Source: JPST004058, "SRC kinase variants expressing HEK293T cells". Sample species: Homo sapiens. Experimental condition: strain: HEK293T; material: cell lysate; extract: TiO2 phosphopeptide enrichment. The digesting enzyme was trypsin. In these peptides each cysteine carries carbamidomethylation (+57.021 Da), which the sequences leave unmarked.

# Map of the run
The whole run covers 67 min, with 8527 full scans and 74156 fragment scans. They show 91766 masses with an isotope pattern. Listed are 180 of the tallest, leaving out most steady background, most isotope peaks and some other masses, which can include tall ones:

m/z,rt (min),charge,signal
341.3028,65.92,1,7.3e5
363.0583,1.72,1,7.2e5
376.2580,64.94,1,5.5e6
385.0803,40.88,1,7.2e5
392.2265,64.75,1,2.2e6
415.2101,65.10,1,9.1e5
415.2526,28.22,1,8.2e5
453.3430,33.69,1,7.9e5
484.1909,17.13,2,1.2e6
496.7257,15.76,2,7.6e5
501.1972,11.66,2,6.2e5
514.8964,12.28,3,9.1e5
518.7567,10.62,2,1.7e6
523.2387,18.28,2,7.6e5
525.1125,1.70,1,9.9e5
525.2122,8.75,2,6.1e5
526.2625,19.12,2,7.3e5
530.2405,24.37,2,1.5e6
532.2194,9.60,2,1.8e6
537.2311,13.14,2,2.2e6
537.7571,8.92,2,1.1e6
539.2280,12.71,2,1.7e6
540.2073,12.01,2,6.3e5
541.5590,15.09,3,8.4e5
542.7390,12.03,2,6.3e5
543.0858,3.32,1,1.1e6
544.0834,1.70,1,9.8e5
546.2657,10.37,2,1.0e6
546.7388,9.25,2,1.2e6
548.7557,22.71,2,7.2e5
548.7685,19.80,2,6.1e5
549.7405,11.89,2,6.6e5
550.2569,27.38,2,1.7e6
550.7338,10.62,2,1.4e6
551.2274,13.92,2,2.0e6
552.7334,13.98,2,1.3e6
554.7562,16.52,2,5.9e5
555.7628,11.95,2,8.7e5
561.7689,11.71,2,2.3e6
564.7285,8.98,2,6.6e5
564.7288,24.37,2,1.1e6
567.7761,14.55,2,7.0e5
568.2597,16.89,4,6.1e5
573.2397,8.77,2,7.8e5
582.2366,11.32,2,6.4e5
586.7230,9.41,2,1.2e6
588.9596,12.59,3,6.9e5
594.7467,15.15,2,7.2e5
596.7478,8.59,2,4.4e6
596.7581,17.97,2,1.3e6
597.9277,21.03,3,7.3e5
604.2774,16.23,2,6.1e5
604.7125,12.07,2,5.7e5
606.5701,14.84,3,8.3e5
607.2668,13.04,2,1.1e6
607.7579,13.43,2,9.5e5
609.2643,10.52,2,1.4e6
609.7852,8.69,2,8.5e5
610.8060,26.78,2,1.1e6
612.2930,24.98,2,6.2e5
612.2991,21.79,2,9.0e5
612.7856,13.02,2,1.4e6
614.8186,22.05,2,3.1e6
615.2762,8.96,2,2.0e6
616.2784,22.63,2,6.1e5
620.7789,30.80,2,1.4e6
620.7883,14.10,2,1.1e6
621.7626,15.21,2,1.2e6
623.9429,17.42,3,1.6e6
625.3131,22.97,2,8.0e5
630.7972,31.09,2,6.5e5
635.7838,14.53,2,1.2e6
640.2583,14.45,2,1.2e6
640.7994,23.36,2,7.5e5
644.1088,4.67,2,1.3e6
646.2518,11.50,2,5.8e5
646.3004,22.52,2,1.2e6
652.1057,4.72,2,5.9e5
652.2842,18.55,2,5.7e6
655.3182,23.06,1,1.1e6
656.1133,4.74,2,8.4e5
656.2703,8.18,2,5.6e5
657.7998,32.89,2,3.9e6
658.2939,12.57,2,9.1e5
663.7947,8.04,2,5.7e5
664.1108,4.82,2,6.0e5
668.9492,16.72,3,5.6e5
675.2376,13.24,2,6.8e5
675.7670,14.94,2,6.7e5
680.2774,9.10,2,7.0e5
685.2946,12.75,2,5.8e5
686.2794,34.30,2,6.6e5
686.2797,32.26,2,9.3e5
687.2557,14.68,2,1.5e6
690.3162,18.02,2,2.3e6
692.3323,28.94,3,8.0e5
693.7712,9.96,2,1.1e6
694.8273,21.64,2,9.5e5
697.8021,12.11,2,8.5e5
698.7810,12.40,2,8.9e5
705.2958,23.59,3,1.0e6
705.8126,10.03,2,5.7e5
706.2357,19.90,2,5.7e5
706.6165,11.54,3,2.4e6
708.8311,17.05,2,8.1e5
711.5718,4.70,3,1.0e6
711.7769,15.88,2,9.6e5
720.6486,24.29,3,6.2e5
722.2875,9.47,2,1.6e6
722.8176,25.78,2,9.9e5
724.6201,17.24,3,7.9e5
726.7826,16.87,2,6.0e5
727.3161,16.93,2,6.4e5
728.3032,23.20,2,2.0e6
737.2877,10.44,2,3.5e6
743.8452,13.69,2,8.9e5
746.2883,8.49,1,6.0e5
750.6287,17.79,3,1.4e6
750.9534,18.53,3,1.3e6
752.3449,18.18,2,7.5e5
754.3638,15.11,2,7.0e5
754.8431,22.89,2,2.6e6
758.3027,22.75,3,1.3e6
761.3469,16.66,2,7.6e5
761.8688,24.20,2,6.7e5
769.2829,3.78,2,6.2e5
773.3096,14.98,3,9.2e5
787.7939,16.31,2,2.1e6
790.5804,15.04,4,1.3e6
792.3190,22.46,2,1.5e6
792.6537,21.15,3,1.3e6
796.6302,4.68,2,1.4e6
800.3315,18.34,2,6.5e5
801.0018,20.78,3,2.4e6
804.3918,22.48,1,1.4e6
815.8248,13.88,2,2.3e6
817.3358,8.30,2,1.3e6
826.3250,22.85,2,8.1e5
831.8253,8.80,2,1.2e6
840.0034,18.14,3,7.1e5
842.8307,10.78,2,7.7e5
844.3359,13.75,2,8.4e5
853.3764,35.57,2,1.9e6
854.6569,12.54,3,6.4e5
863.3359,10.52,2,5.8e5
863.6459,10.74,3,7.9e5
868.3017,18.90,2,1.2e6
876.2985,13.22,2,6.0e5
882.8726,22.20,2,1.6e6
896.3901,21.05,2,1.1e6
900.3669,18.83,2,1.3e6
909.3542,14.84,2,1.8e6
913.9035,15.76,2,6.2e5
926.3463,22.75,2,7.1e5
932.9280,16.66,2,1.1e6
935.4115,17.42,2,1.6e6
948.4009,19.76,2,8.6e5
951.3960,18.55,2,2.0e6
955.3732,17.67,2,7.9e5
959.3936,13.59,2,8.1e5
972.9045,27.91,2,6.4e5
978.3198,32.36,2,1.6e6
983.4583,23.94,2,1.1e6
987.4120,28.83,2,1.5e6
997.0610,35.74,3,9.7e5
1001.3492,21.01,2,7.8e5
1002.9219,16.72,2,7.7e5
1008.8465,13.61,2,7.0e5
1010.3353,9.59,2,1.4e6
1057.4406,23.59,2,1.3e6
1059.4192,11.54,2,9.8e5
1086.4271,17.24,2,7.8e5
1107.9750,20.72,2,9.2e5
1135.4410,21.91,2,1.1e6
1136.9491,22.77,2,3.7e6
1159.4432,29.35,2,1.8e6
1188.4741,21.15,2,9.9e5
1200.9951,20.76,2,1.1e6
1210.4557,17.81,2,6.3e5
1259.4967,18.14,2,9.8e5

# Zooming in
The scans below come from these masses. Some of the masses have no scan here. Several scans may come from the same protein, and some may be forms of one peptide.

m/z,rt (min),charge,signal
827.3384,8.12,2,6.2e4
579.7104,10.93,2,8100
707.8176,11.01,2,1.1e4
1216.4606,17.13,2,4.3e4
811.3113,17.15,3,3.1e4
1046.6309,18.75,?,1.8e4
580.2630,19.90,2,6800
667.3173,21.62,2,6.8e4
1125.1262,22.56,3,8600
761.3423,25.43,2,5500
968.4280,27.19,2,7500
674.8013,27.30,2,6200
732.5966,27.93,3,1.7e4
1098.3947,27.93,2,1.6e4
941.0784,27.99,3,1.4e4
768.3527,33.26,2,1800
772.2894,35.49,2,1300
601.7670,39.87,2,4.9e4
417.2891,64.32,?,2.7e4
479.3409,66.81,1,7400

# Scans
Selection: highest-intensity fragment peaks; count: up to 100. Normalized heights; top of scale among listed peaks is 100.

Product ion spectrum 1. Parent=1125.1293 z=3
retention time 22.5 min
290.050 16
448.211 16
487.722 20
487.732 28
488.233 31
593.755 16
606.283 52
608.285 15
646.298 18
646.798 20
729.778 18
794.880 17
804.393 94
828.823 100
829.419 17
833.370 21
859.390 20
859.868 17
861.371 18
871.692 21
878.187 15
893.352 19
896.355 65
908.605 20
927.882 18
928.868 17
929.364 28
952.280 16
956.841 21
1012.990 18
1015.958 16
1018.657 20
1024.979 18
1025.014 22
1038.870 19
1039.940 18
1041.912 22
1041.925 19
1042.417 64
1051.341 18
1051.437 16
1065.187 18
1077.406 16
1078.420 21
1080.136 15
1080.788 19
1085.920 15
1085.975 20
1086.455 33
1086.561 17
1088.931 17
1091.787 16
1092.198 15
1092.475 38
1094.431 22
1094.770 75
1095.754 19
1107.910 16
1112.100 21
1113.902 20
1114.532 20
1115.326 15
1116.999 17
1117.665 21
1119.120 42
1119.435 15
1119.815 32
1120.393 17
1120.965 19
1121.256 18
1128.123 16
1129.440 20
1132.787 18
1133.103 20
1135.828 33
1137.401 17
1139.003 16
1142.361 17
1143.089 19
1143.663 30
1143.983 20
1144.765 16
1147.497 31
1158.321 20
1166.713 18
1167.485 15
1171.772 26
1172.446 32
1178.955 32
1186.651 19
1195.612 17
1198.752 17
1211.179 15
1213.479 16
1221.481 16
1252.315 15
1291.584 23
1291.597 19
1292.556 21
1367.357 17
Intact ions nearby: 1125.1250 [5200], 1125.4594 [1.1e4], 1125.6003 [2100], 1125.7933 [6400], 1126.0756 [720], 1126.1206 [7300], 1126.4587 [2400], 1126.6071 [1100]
Candidate: QPGSTAQYDAGAGSPEAEPTDSDS[Phospho]PPSSSADASR (55%); else QPGSTAQYDAGAGSPEAEPTDS[Phospho]DSPPSSSADASR (10%); else QPGSTAQYDAGAGSPEAEPTDSDSPPSS[Phospho]SADASR (10%); else QPGSTAQYDAGAGSPEAEPTDSDSPPS[Phospho]SSADASR (10%)
The site of the modification is ambiguous.
Peaks accounted for (top candidate): [(448.21, "y4"), (487.73, "y10++"), (488.23, "y10++ isotope"), (606.28, "y6"), (729.78, "y14++"), (828.82, "y16++"), (833.37, "b8"), (859.39, "y9-H2O"), (893.35, "y17++"), (928.87, "y18++"), (929.36, "y18++ isotope"), (1041.91, "y20++"), (1092.48, "parent-H3PO4+++"), (1119.12, "parent-H2O+++"), (1119.44, "parent-NH3+++"), (1147.50, "b12"), (1213.48, "y25++")]

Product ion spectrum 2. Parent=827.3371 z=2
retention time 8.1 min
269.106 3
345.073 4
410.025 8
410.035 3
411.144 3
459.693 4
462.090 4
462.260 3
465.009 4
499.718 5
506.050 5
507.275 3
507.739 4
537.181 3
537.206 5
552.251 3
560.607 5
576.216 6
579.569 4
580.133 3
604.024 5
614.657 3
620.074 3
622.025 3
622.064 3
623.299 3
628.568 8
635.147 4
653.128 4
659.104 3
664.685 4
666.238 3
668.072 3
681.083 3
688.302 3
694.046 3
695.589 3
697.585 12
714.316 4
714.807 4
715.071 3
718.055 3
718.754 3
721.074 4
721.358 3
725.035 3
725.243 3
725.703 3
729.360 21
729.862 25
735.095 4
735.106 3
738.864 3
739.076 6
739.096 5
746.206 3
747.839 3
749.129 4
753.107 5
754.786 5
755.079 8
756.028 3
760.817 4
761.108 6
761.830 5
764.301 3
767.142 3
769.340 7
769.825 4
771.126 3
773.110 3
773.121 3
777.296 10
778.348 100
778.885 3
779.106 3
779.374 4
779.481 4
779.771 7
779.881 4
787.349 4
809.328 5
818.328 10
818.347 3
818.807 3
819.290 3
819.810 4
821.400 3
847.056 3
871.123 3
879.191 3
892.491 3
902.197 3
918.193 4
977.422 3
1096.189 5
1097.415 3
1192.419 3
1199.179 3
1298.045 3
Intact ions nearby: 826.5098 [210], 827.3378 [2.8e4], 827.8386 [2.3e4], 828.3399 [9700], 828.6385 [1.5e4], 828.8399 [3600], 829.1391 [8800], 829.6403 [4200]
Candidate: S[Phospho]RSGSQGRTDS[Phospho]VEK (15%); else S[Phospho]RSGS[Phospho]QGRTDSVEK (15%); else SRS[Phospho]GS[Phospho]QGRTDSVEK (10%); else SRS[Phospho]GSQGRTDS[Phospho]VEK (5%)
The site of the modification is ambiguous.
Peaks accounted for (top candidate): [(411.14, "b3"), (507.74, "b10-H3PO4++"), (537.18, "b5-H2O"), (778.35, "parent-H3PO4++"), (818.33, "parent-H2O++"), (818.81, "parent-NH3++")]

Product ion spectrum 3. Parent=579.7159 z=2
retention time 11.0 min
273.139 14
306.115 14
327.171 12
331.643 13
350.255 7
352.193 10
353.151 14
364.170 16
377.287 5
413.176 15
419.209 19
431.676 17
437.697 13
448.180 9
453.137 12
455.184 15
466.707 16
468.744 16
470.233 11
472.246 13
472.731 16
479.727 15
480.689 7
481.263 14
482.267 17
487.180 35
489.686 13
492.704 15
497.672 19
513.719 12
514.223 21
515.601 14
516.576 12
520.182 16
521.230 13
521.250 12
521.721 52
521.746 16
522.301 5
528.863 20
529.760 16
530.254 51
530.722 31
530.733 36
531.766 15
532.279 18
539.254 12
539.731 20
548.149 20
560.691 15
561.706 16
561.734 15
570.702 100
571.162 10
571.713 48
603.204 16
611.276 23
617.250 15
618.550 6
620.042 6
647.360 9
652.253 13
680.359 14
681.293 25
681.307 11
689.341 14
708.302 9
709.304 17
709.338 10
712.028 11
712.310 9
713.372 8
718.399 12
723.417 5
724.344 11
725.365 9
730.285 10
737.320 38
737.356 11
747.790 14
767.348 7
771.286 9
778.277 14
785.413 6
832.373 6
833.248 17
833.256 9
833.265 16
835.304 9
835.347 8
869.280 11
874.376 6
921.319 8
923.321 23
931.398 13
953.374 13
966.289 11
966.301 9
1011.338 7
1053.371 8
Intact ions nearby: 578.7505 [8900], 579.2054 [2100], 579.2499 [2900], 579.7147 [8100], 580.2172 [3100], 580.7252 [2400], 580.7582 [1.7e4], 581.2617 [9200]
Candidate: EGHGS[Phospho]SSFDR (90%)
Peaks accounted for: [(306.12, "b3-H2O"), (437.70, "y8-H3PO4++"), (530.72, "parent-H3PO4++"), (548.15, "b5"), (570.70, "parent-H2O++"), (611.28, "y5"), (737.32, "y7-H3PO4"), (778.28, "y6"), (835.30, "y7"), (869.28, "b8"), (874.38, "y8-H3PO4"), (931.40, "y9-H3PO4"), (966.30, "b9-H2O")]

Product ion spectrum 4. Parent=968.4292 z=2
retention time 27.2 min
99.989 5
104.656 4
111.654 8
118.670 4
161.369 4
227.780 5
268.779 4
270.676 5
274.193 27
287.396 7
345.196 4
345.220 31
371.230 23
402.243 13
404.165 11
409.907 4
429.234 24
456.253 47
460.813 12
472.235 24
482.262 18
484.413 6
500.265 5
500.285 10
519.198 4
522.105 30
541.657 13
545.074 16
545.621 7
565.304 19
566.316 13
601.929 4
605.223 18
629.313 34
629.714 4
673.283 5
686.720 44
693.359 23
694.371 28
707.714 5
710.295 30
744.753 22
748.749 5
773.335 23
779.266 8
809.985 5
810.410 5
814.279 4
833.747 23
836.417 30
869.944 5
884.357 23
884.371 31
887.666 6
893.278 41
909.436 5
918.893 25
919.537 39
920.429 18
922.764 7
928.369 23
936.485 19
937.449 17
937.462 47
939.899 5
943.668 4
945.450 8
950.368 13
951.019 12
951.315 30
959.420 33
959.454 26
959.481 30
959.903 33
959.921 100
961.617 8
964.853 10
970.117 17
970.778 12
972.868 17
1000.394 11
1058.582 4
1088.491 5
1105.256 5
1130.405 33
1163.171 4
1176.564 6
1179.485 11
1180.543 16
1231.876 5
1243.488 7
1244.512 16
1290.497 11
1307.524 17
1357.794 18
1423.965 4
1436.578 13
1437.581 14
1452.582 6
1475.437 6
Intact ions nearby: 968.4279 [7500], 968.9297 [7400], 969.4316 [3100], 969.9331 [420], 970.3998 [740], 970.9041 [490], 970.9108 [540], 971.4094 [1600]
Candidate: VADLTEQY[Phospho]NEQYGAVR (99%)
Peaks accounted for: [(345.22, "y3"), (402.24, "y4"), (472.24, "LTEQ internal"), (482.26, "b5-H2O"), (500.27, "b5"), (565.30, "y5"), (629.31, "b6"), (693.36, "y6"), (710.30, "y11-NH3++"), (918.89, "y15++"), (959.42, "parent-H2O++"), (959.92, "parent-NH3++"), (1000.39, "b8"), (1179.49, "y9"), (1243.49, "b10"), (1290.50, "y10-NH3"), (1307.52, "y10"), (1436.58, "y11"), (1437.58, "y11 isotope")]

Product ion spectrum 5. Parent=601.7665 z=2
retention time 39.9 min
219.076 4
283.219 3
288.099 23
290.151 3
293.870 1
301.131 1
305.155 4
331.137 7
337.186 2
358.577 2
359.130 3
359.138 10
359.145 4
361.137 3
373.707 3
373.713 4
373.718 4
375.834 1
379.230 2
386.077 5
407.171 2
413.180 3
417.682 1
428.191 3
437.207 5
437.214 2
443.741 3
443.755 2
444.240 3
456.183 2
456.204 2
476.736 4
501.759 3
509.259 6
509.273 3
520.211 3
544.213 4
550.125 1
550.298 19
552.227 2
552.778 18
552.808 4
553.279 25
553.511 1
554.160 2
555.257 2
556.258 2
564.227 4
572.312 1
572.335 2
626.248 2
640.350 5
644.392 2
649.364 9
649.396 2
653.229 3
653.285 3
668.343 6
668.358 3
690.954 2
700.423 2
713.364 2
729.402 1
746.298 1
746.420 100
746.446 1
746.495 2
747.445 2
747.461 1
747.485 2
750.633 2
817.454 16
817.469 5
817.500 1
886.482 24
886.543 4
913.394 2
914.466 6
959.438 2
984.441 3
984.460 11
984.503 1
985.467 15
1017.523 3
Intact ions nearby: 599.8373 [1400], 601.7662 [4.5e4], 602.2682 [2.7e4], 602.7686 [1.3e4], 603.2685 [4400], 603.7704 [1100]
Candidate: SMS[Phospho]APVIFDR (99%)
Peaks accounted for: [(219.08, "b2"), (288.10, "b3-H3PO4"), (290.15, "y2"), (359.14, "b4-H3PO4"), (373.71, "y6++"), (386.08, "b3"), (437.21, "y3"), (443.74, "y8-H3PO4++"), (456.18, "b5-H3PO4"), (509.26, "y9-H3PO4++"), (550.30, "y4"), (552.78, "parent-H3PO4++"), (553.28, "parent-H3PO4++ isotope"), (554.16, "b5"), (555.26, "b6-H3PO4"), (649.36, "y5"), (653.23, "b6"), (668.34, "b7-H3PO4"), (729.40, "y6-NH3"), (746.42, "y6"), (817.45, "y7"), (886.48, "y8-H3PO4"), (913.39, "b8"), (984.46, "y8"), (1017.52, "y9-H3PO4")]

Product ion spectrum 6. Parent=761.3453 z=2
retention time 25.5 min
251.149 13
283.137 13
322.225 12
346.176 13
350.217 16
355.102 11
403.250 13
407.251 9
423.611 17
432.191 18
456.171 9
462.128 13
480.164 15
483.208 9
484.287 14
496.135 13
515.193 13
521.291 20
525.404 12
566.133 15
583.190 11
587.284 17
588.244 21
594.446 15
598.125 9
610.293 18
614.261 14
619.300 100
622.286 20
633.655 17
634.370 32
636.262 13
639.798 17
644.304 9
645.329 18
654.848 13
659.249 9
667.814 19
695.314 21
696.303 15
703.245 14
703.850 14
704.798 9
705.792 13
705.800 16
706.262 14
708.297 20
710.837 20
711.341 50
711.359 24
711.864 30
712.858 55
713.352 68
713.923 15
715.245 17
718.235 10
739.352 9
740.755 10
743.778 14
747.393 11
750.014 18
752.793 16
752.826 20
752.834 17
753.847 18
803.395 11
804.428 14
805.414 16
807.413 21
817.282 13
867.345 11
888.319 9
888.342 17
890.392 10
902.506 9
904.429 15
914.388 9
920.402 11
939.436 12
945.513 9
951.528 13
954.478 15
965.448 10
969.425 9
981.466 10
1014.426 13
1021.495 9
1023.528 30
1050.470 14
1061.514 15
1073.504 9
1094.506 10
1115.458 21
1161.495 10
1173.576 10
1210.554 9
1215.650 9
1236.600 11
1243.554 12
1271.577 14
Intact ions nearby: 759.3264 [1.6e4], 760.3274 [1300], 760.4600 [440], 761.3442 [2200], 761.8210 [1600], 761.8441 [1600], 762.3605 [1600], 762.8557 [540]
Candidate: LHVGNISPT[Phospho]CTN[Deamidated]K (35%); else LHVGNIS[Phospho]PTCTNK via the M+1 peak (20%)
Peaks accounted for (top candidate): [(251.15, "b2"), (322.23, "a3"), (350.22, "b3"), (521.29, "b5"), (587.28, "y11-H3PO4++"), (634.37, "b6"), (636.26, "y11++"), (704.80, "y12++"), (752.83, "parent-NH3++"), (888.32, "y7"), (981.47, "b9-H2O"), (1061.51, "b10-H3PO4"), (1115.46, "y9"), (1173.58, "y11-H3PO4")]

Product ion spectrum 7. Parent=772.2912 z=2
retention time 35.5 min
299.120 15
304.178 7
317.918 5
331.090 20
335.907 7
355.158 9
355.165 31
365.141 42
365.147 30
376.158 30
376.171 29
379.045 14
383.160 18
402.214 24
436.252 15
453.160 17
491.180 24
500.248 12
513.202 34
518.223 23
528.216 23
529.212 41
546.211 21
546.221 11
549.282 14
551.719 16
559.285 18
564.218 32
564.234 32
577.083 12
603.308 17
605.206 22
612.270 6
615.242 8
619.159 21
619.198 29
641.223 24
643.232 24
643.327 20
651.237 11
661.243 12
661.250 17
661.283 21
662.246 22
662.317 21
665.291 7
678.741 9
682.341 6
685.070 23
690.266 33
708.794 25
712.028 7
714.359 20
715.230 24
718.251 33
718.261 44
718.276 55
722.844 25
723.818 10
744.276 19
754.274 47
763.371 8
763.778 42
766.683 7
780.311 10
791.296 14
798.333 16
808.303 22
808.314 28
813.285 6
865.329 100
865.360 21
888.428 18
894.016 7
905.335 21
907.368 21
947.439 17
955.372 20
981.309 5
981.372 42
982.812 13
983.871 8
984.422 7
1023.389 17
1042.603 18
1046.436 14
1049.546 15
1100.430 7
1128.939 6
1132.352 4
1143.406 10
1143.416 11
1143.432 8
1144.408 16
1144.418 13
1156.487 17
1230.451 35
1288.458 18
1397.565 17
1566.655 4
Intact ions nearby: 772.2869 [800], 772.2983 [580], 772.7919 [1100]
Candidate: EPSSYDFVY[Phospho]HYG (85%); else EPSSYDFVYHY[Phospho]G (10%)
The site of the modification is ambiguous.
Peaks accounted for (top candidate): [(376.16, "y3"), (383.16, "b4-H2O"), (453.16, "SSYD internal"), (513.20, "SYDF internal"), (546.22, "b5-H2O"), (564.23, "b5"), (619.20, "y4"), (643.23, "VY[Phospho]HY internal"), (661.24, "b6-H2O"), (718.26, "y5"), (763.78, "parent-NH3++"), (808.31, "b7-H2O"), (865.33, "y6"), (907.37, "b8-H2O"), (1143.42, "y8"), (1144.42, "y8 isotope"), (1230.45, "y9")]

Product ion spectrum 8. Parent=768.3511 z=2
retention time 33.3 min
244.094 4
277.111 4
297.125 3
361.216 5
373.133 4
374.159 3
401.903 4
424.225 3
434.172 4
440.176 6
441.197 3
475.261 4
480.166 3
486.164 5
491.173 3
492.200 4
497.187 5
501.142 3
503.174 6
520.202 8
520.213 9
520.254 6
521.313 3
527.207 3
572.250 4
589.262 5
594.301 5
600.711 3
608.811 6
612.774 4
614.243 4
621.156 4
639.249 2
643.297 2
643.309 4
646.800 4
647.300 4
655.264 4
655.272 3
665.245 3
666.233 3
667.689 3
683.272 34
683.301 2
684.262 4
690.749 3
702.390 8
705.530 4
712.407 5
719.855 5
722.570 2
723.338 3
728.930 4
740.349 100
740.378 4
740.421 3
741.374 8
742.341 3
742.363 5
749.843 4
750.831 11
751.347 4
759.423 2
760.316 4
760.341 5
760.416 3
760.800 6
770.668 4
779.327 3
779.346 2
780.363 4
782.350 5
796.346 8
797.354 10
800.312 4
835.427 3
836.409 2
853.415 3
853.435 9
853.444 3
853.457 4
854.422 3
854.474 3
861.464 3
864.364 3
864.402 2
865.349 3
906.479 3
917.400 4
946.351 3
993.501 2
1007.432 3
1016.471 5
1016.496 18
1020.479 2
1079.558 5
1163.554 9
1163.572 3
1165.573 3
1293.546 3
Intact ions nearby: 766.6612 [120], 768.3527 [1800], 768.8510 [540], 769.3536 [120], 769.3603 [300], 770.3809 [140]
Candidate: DQEFYIPY[Phospho]RPK (99%)
Peaks accounted for: [(244.09, "b2"), (373.13, "b3"), (424.23, "FYI internal"), (497.19, "PY[Phospho]R internal"), (503.17, "b4-NH3"), (520.20, "b4"), (643.30, "y4"), (646.80, "y9++"), (647.30, "y9++ isotope"), (655.27, "a5"), (665.25, "b5-H2O"), (666.23, "b5-NH3"), (683.27, "b5"), (740.35, "y5"), (779.33, "b6-NH3"), (796.35, "b6"), (836.41, "y6-NH3"), (853.44, "y6"), (1016.50, "y7"), (1163.57, "y8")]

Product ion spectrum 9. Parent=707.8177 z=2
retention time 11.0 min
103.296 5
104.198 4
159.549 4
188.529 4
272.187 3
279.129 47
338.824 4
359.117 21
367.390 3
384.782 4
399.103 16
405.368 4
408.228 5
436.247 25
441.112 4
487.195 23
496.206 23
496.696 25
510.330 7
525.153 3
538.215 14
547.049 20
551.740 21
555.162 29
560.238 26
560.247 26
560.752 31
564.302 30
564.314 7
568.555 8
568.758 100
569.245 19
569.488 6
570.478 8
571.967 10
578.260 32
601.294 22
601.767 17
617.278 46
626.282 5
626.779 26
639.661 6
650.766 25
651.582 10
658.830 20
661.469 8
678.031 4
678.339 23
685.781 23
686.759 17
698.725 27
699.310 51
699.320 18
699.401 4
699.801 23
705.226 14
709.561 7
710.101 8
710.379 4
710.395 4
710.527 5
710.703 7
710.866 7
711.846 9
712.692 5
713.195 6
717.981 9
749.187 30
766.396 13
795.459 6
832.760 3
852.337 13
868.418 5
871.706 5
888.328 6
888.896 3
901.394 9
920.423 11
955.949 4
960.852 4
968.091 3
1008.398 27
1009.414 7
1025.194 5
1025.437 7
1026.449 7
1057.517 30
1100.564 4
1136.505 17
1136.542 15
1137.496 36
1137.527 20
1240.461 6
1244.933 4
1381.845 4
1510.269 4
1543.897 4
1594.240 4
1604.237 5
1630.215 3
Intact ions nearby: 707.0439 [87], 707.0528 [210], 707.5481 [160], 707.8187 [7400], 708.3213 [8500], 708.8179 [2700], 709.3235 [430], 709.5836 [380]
Candidate: no reliable match

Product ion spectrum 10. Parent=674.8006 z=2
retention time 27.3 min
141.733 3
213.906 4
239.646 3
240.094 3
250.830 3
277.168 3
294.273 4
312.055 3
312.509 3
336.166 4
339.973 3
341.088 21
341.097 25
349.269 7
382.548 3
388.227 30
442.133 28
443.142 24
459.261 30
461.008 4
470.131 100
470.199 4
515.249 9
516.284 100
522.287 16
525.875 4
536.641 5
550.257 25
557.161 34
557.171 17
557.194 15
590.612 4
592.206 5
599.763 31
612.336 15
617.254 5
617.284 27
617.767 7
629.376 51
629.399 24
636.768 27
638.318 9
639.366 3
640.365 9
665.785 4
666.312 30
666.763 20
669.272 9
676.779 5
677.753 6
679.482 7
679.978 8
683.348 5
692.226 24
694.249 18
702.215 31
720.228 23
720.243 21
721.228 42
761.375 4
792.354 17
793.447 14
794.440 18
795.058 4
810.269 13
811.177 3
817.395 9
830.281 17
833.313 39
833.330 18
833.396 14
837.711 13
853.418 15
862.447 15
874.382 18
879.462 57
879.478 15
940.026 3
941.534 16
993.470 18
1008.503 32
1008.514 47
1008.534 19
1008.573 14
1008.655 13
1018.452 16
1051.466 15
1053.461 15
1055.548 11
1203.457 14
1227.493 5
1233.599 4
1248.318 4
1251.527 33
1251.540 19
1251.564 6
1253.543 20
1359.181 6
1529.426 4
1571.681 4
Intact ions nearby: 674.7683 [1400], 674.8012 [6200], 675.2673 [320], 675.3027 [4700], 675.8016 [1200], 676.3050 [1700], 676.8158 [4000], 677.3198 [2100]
Candidate: PY[Phospho]ESYIGANVR (99%)
Peaks accounted for: [(341.09, "b2"), (388.23, "y3"), (442.13, "a3"), (459.26, "y4"), (470.13, "b3"), (516.28, "y5"), (557.16, "b4"), (612.34, "y6-NH3"), (617.77, "y10-NH3++"), (629.38, "y6"), (665.79, "parent-H2O++"), (692.23, "a5"), (702.22, "b5-H2O"), (720.23, "b5"), (833.31, "b6"), (862.45, "y8-NH3"), (879.46, "y8"), (1008.51, "y9"), (1251.54, "y10")]

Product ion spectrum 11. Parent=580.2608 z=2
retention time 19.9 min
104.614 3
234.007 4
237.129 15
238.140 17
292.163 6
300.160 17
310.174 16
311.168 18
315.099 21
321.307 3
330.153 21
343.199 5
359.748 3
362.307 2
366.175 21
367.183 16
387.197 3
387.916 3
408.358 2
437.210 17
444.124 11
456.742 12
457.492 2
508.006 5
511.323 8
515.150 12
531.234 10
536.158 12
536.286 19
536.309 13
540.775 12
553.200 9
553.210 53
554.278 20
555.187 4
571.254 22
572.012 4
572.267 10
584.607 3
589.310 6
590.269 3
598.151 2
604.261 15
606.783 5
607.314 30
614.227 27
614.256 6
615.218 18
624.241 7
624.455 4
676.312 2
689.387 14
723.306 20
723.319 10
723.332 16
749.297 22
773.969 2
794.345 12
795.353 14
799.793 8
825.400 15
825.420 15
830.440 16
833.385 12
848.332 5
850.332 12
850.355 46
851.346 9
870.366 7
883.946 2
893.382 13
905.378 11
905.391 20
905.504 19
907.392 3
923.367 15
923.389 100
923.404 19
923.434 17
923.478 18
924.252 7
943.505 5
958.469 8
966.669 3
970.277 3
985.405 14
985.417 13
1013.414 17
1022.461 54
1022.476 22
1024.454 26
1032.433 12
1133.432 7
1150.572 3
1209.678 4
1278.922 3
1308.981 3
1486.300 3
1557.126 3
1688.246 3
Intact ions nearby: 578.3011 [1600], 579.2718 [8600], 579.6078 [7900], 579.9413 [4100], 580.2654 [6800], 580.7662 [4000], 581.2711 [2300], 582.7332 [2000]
Candidate: HVEAVAY[Phospho]YK (99%)
Peaks accounted for: [(292.16, "y2-H2O"), (310.17, "y2"), (366.18, "b3"), (437.21, "b4"), (536.29, "b5"), (553.21, "y3"), (571.25, "parent-H2O++"), (589.31, "b6-H2O"), (607.31, "b6"), (624.24, "y4"), (723.31, "y5"), (794.35, "y6"), (850.36, "b7"), (905.38, "y7-H2O"), (923.39, "y7"), (985.42, "a8"), (1013.41, "b8"), (1022.46, "y8")]

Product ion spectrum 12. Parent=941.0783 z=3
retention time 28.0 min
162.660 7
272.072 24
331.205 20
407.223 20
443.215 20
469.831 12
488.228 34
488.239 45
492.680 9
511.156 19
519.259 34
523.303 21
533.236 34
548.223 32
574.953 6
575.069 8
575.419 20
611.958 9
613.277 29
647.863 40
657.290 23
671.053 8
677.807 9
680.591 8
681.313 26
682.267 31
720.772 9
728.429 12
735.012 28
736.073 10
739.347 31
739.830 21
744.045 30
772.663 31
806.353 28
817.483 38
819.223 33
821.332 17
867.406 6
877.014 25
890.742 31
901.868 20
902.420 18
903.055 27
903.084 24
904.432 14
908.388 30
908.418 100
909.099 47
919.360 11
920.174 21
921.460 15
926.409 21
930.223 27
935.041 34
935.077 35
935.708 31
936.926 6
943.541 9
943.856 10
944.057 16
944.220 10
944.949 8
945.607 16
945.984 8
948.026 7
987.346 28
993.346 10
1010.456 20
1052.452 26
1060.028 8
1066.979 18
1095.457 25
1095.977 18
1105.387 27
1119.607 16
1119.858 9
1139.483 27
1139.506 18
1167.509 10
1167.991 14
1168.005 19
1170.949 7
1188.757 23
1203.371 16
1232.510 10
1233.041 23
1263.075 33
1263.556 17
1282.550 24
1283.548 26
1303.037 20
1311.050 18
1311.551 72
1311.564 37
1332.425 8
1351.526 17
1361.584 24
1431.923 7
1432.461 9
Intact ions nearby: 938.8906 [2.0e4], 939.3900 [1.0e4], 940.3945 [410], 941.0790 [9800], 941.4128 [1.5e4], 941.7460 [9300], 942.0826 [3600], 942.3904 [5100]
Candidate: no confident match

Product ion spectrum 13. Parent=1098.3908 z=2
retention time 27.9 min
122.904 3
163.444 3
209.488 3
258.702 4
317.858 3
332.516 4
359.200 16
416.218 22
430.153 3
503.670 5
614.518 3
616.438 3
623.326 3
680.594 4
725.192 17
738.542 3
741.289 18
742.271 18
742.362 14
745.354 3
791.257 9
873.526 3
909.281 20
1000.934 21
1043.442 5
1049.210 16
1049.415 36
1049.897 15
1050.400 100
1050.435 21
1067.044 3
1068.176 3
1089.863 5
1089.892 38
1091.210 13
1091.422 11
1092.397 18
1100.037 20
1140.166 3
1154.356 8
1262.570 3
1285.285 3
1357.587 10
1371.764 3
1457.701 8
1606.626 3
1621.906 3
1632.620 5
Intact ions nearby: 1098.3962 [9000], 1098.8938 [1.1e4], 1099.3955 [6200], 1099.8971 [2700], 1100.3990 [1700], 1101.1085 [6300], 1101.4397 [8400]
Candidate: CEERS[Phospho]PS[Phospho]FGEDYYGPSR (90%)
Peaks accounted for: [(359.20, "y3"), (416.22, "y4"), (725.19, "b5-NH3"), (741.29, "b6-H3PO4"), (742.36, "y6"), (1043.44, "y9"), (1049.42, "parent-H3PO4++"), (1089.89, "parent-NH3++")]

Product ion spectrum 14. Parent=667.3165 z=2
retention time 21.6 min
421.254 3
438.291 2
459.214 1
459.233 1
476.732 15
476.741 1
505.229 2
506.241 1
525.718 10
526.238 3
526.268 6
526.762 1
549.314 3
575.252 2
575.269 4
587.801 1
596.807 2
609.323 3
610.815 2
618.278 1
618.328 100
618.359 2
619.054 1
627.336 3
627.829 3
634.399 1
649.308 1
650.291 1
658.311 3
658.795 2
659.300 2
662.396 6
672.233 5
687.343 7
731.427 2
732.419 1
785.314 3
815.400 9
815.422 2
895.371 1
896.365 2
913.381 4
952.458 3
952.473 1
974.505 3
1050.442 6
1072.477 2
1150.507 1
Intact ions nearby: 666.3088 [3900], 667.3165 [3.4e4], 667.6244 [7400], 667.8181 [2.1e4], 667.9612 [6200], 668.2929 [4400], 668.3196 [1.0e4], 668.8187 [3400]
Candidate: ALVHQLS[Phospho]NESR (98%)
Peaks accounted for: [(421.25, "b4"), (476.73, "y8-H3PO4++"), (505.23, "y4"), (525.72, "y8++"), (526.27, "y9-H3PO4++"), (549.31, "b5"), (575.25, "y9++"), (618.33, "parent-H3PO4++"), (634.40, "a6"), (658.31, "parent-H2O++"), (658.80, "parent-NH3++"), (659.30, "parent-NH3++ isotope"), (662.40, "b6"), (672.23, "y5"), (687.34, "y6-H3PO4"), (731.43, "b7-H3PO4"), (785.31, "y6"), (815.40, "y7-H3PO4"), (895.37, "y7-H2O"), (913.38, "y7"), (952.46, "y8-H3PO4"), (974.51, "b9-H3PO4"), (1050.44, "y8"), (1072.48, "b9")]

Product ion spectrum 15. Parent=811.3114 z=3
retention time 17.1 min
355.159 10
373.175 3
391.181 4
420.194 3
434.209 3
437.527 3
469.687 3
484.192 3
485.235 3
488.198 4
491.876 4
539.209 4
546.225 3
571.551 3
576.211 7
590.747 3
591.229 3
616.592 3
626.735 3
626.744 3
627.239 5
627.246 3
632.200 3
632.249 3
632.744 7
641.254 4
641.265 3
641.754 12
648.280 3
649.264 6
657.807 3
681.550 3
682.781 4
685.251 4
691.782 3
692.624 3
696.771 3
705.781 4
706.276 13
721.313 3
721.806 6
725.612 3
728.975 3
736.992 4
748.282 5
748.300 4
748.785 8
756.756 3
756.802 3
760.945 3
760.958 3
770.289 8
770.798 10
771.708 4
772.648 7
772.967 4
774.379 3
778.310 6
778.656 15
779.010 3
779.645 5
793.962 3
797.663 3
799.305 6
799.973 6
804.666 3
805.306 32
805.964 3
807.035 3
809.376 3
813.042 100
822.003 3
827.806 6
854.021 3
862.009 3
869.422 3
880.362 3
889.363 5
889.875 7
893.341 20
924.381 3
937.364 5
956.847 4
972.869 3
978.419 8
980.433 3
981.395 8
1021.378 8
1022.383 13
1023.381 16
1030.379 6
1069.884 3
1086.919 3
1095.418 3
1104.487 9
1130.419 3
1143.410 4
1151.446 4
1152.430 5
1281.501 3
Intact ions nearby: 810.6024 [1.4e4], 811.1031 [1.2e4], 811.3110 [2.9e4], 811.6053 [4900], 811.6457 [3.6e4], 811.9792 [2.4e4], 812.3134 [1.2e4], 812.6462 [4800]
Candidate: NGSLDS[Phospho]PGKQDTEEDEEEDEK via the M+1 peak (90%)
Peaks accounted for: [(355.16, "b4-NH3"), (373.18, "y3-H2O"), (391.18, "y3"), (576.21, "y9++"), (626.74, "y10++"), (627.24, "y10++ isotope"), (632.25, "y5-NH3"), (649.26, "y5"), (696.77, "b13-NH3++"), (748.28, "y12++"), (748.79, "y12++ isotope"), (772.97, "y20+++"), (778.31, "y6"), (805.31, "parent-NH3+++"), (880.36, "y15-H2O++"), (889.36, "y15++"), (893.34, "y7"), (972.87, "y16++"), (981.40, "y17-H3PO4++"), (1021.38, "y17-H2O++"), (1022.38, "y8"), (1023.38, "y8 isotope"), (1030.38, "y17++"), (1069.88, "b19-NH3++"), (1086.92, "y18++"), (1130.42, "y19++")]

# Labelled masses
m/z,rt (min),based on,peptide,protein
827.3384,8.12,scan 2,S[Phospho]RSGSQGRTDS[Phospho]VEK (only a guess),"PRPF38B, if the peptide is right"
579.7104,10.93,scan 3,EGHGS[Phospho]SSFDR,PRPF38B
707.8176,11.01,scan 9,not assigned,-
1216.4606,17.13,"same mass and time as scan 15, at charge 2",NGSLDS[Phospho]PGKQDTEEDEEEDEK via the M+1 peak,NUDC
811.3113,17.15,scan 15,NGSLDS[Phospho]PGKQDTEEDEEEDEK via the M+1 peak,NUDC
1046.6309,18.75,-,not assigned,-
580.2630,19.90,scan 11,HVEAVAY[Phospho]YK,SGTA
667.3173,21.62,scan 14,ALVHQLS[Phospho]NESR,OSBPL3
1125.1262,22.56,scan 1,QPGSTAQYDAGAGSPEAEPTDSDS[Phospho]PPSSSADASR (site uncertain),GAK
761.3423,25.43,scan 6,LHVGNISPT[Phospho]CTN[Deamidated]K (only a guess),"RBM4, if the peptide is right"
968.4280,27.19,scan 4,VADLTEQY[Phospho]NEQYGAVR,RBM4
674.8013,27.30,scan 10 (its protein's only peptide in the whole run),PY[Phospho]ESYIGANVR,VPS26A (rests on one peptide)
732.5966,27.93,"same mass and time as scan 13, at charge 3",CEERS[Phospho]PS[Phospho]FGEDYYGPSR,CLK3
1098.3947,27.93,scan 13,CEERS[Phospho]PS[Phospho]FGEDYYGPSR,CLK3
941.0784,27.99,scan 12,not assigned,-
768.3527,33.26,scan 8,DQEFYIPY[Phospho]RPK,DDX54
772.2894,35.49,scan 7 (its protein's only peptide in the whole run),EPSSYDFVY[Phospho]HYG (site uncertain),ELMO2 (rests on one peptide)
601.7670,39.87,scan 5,SMS[Phospho]APVIFDR,SNX2
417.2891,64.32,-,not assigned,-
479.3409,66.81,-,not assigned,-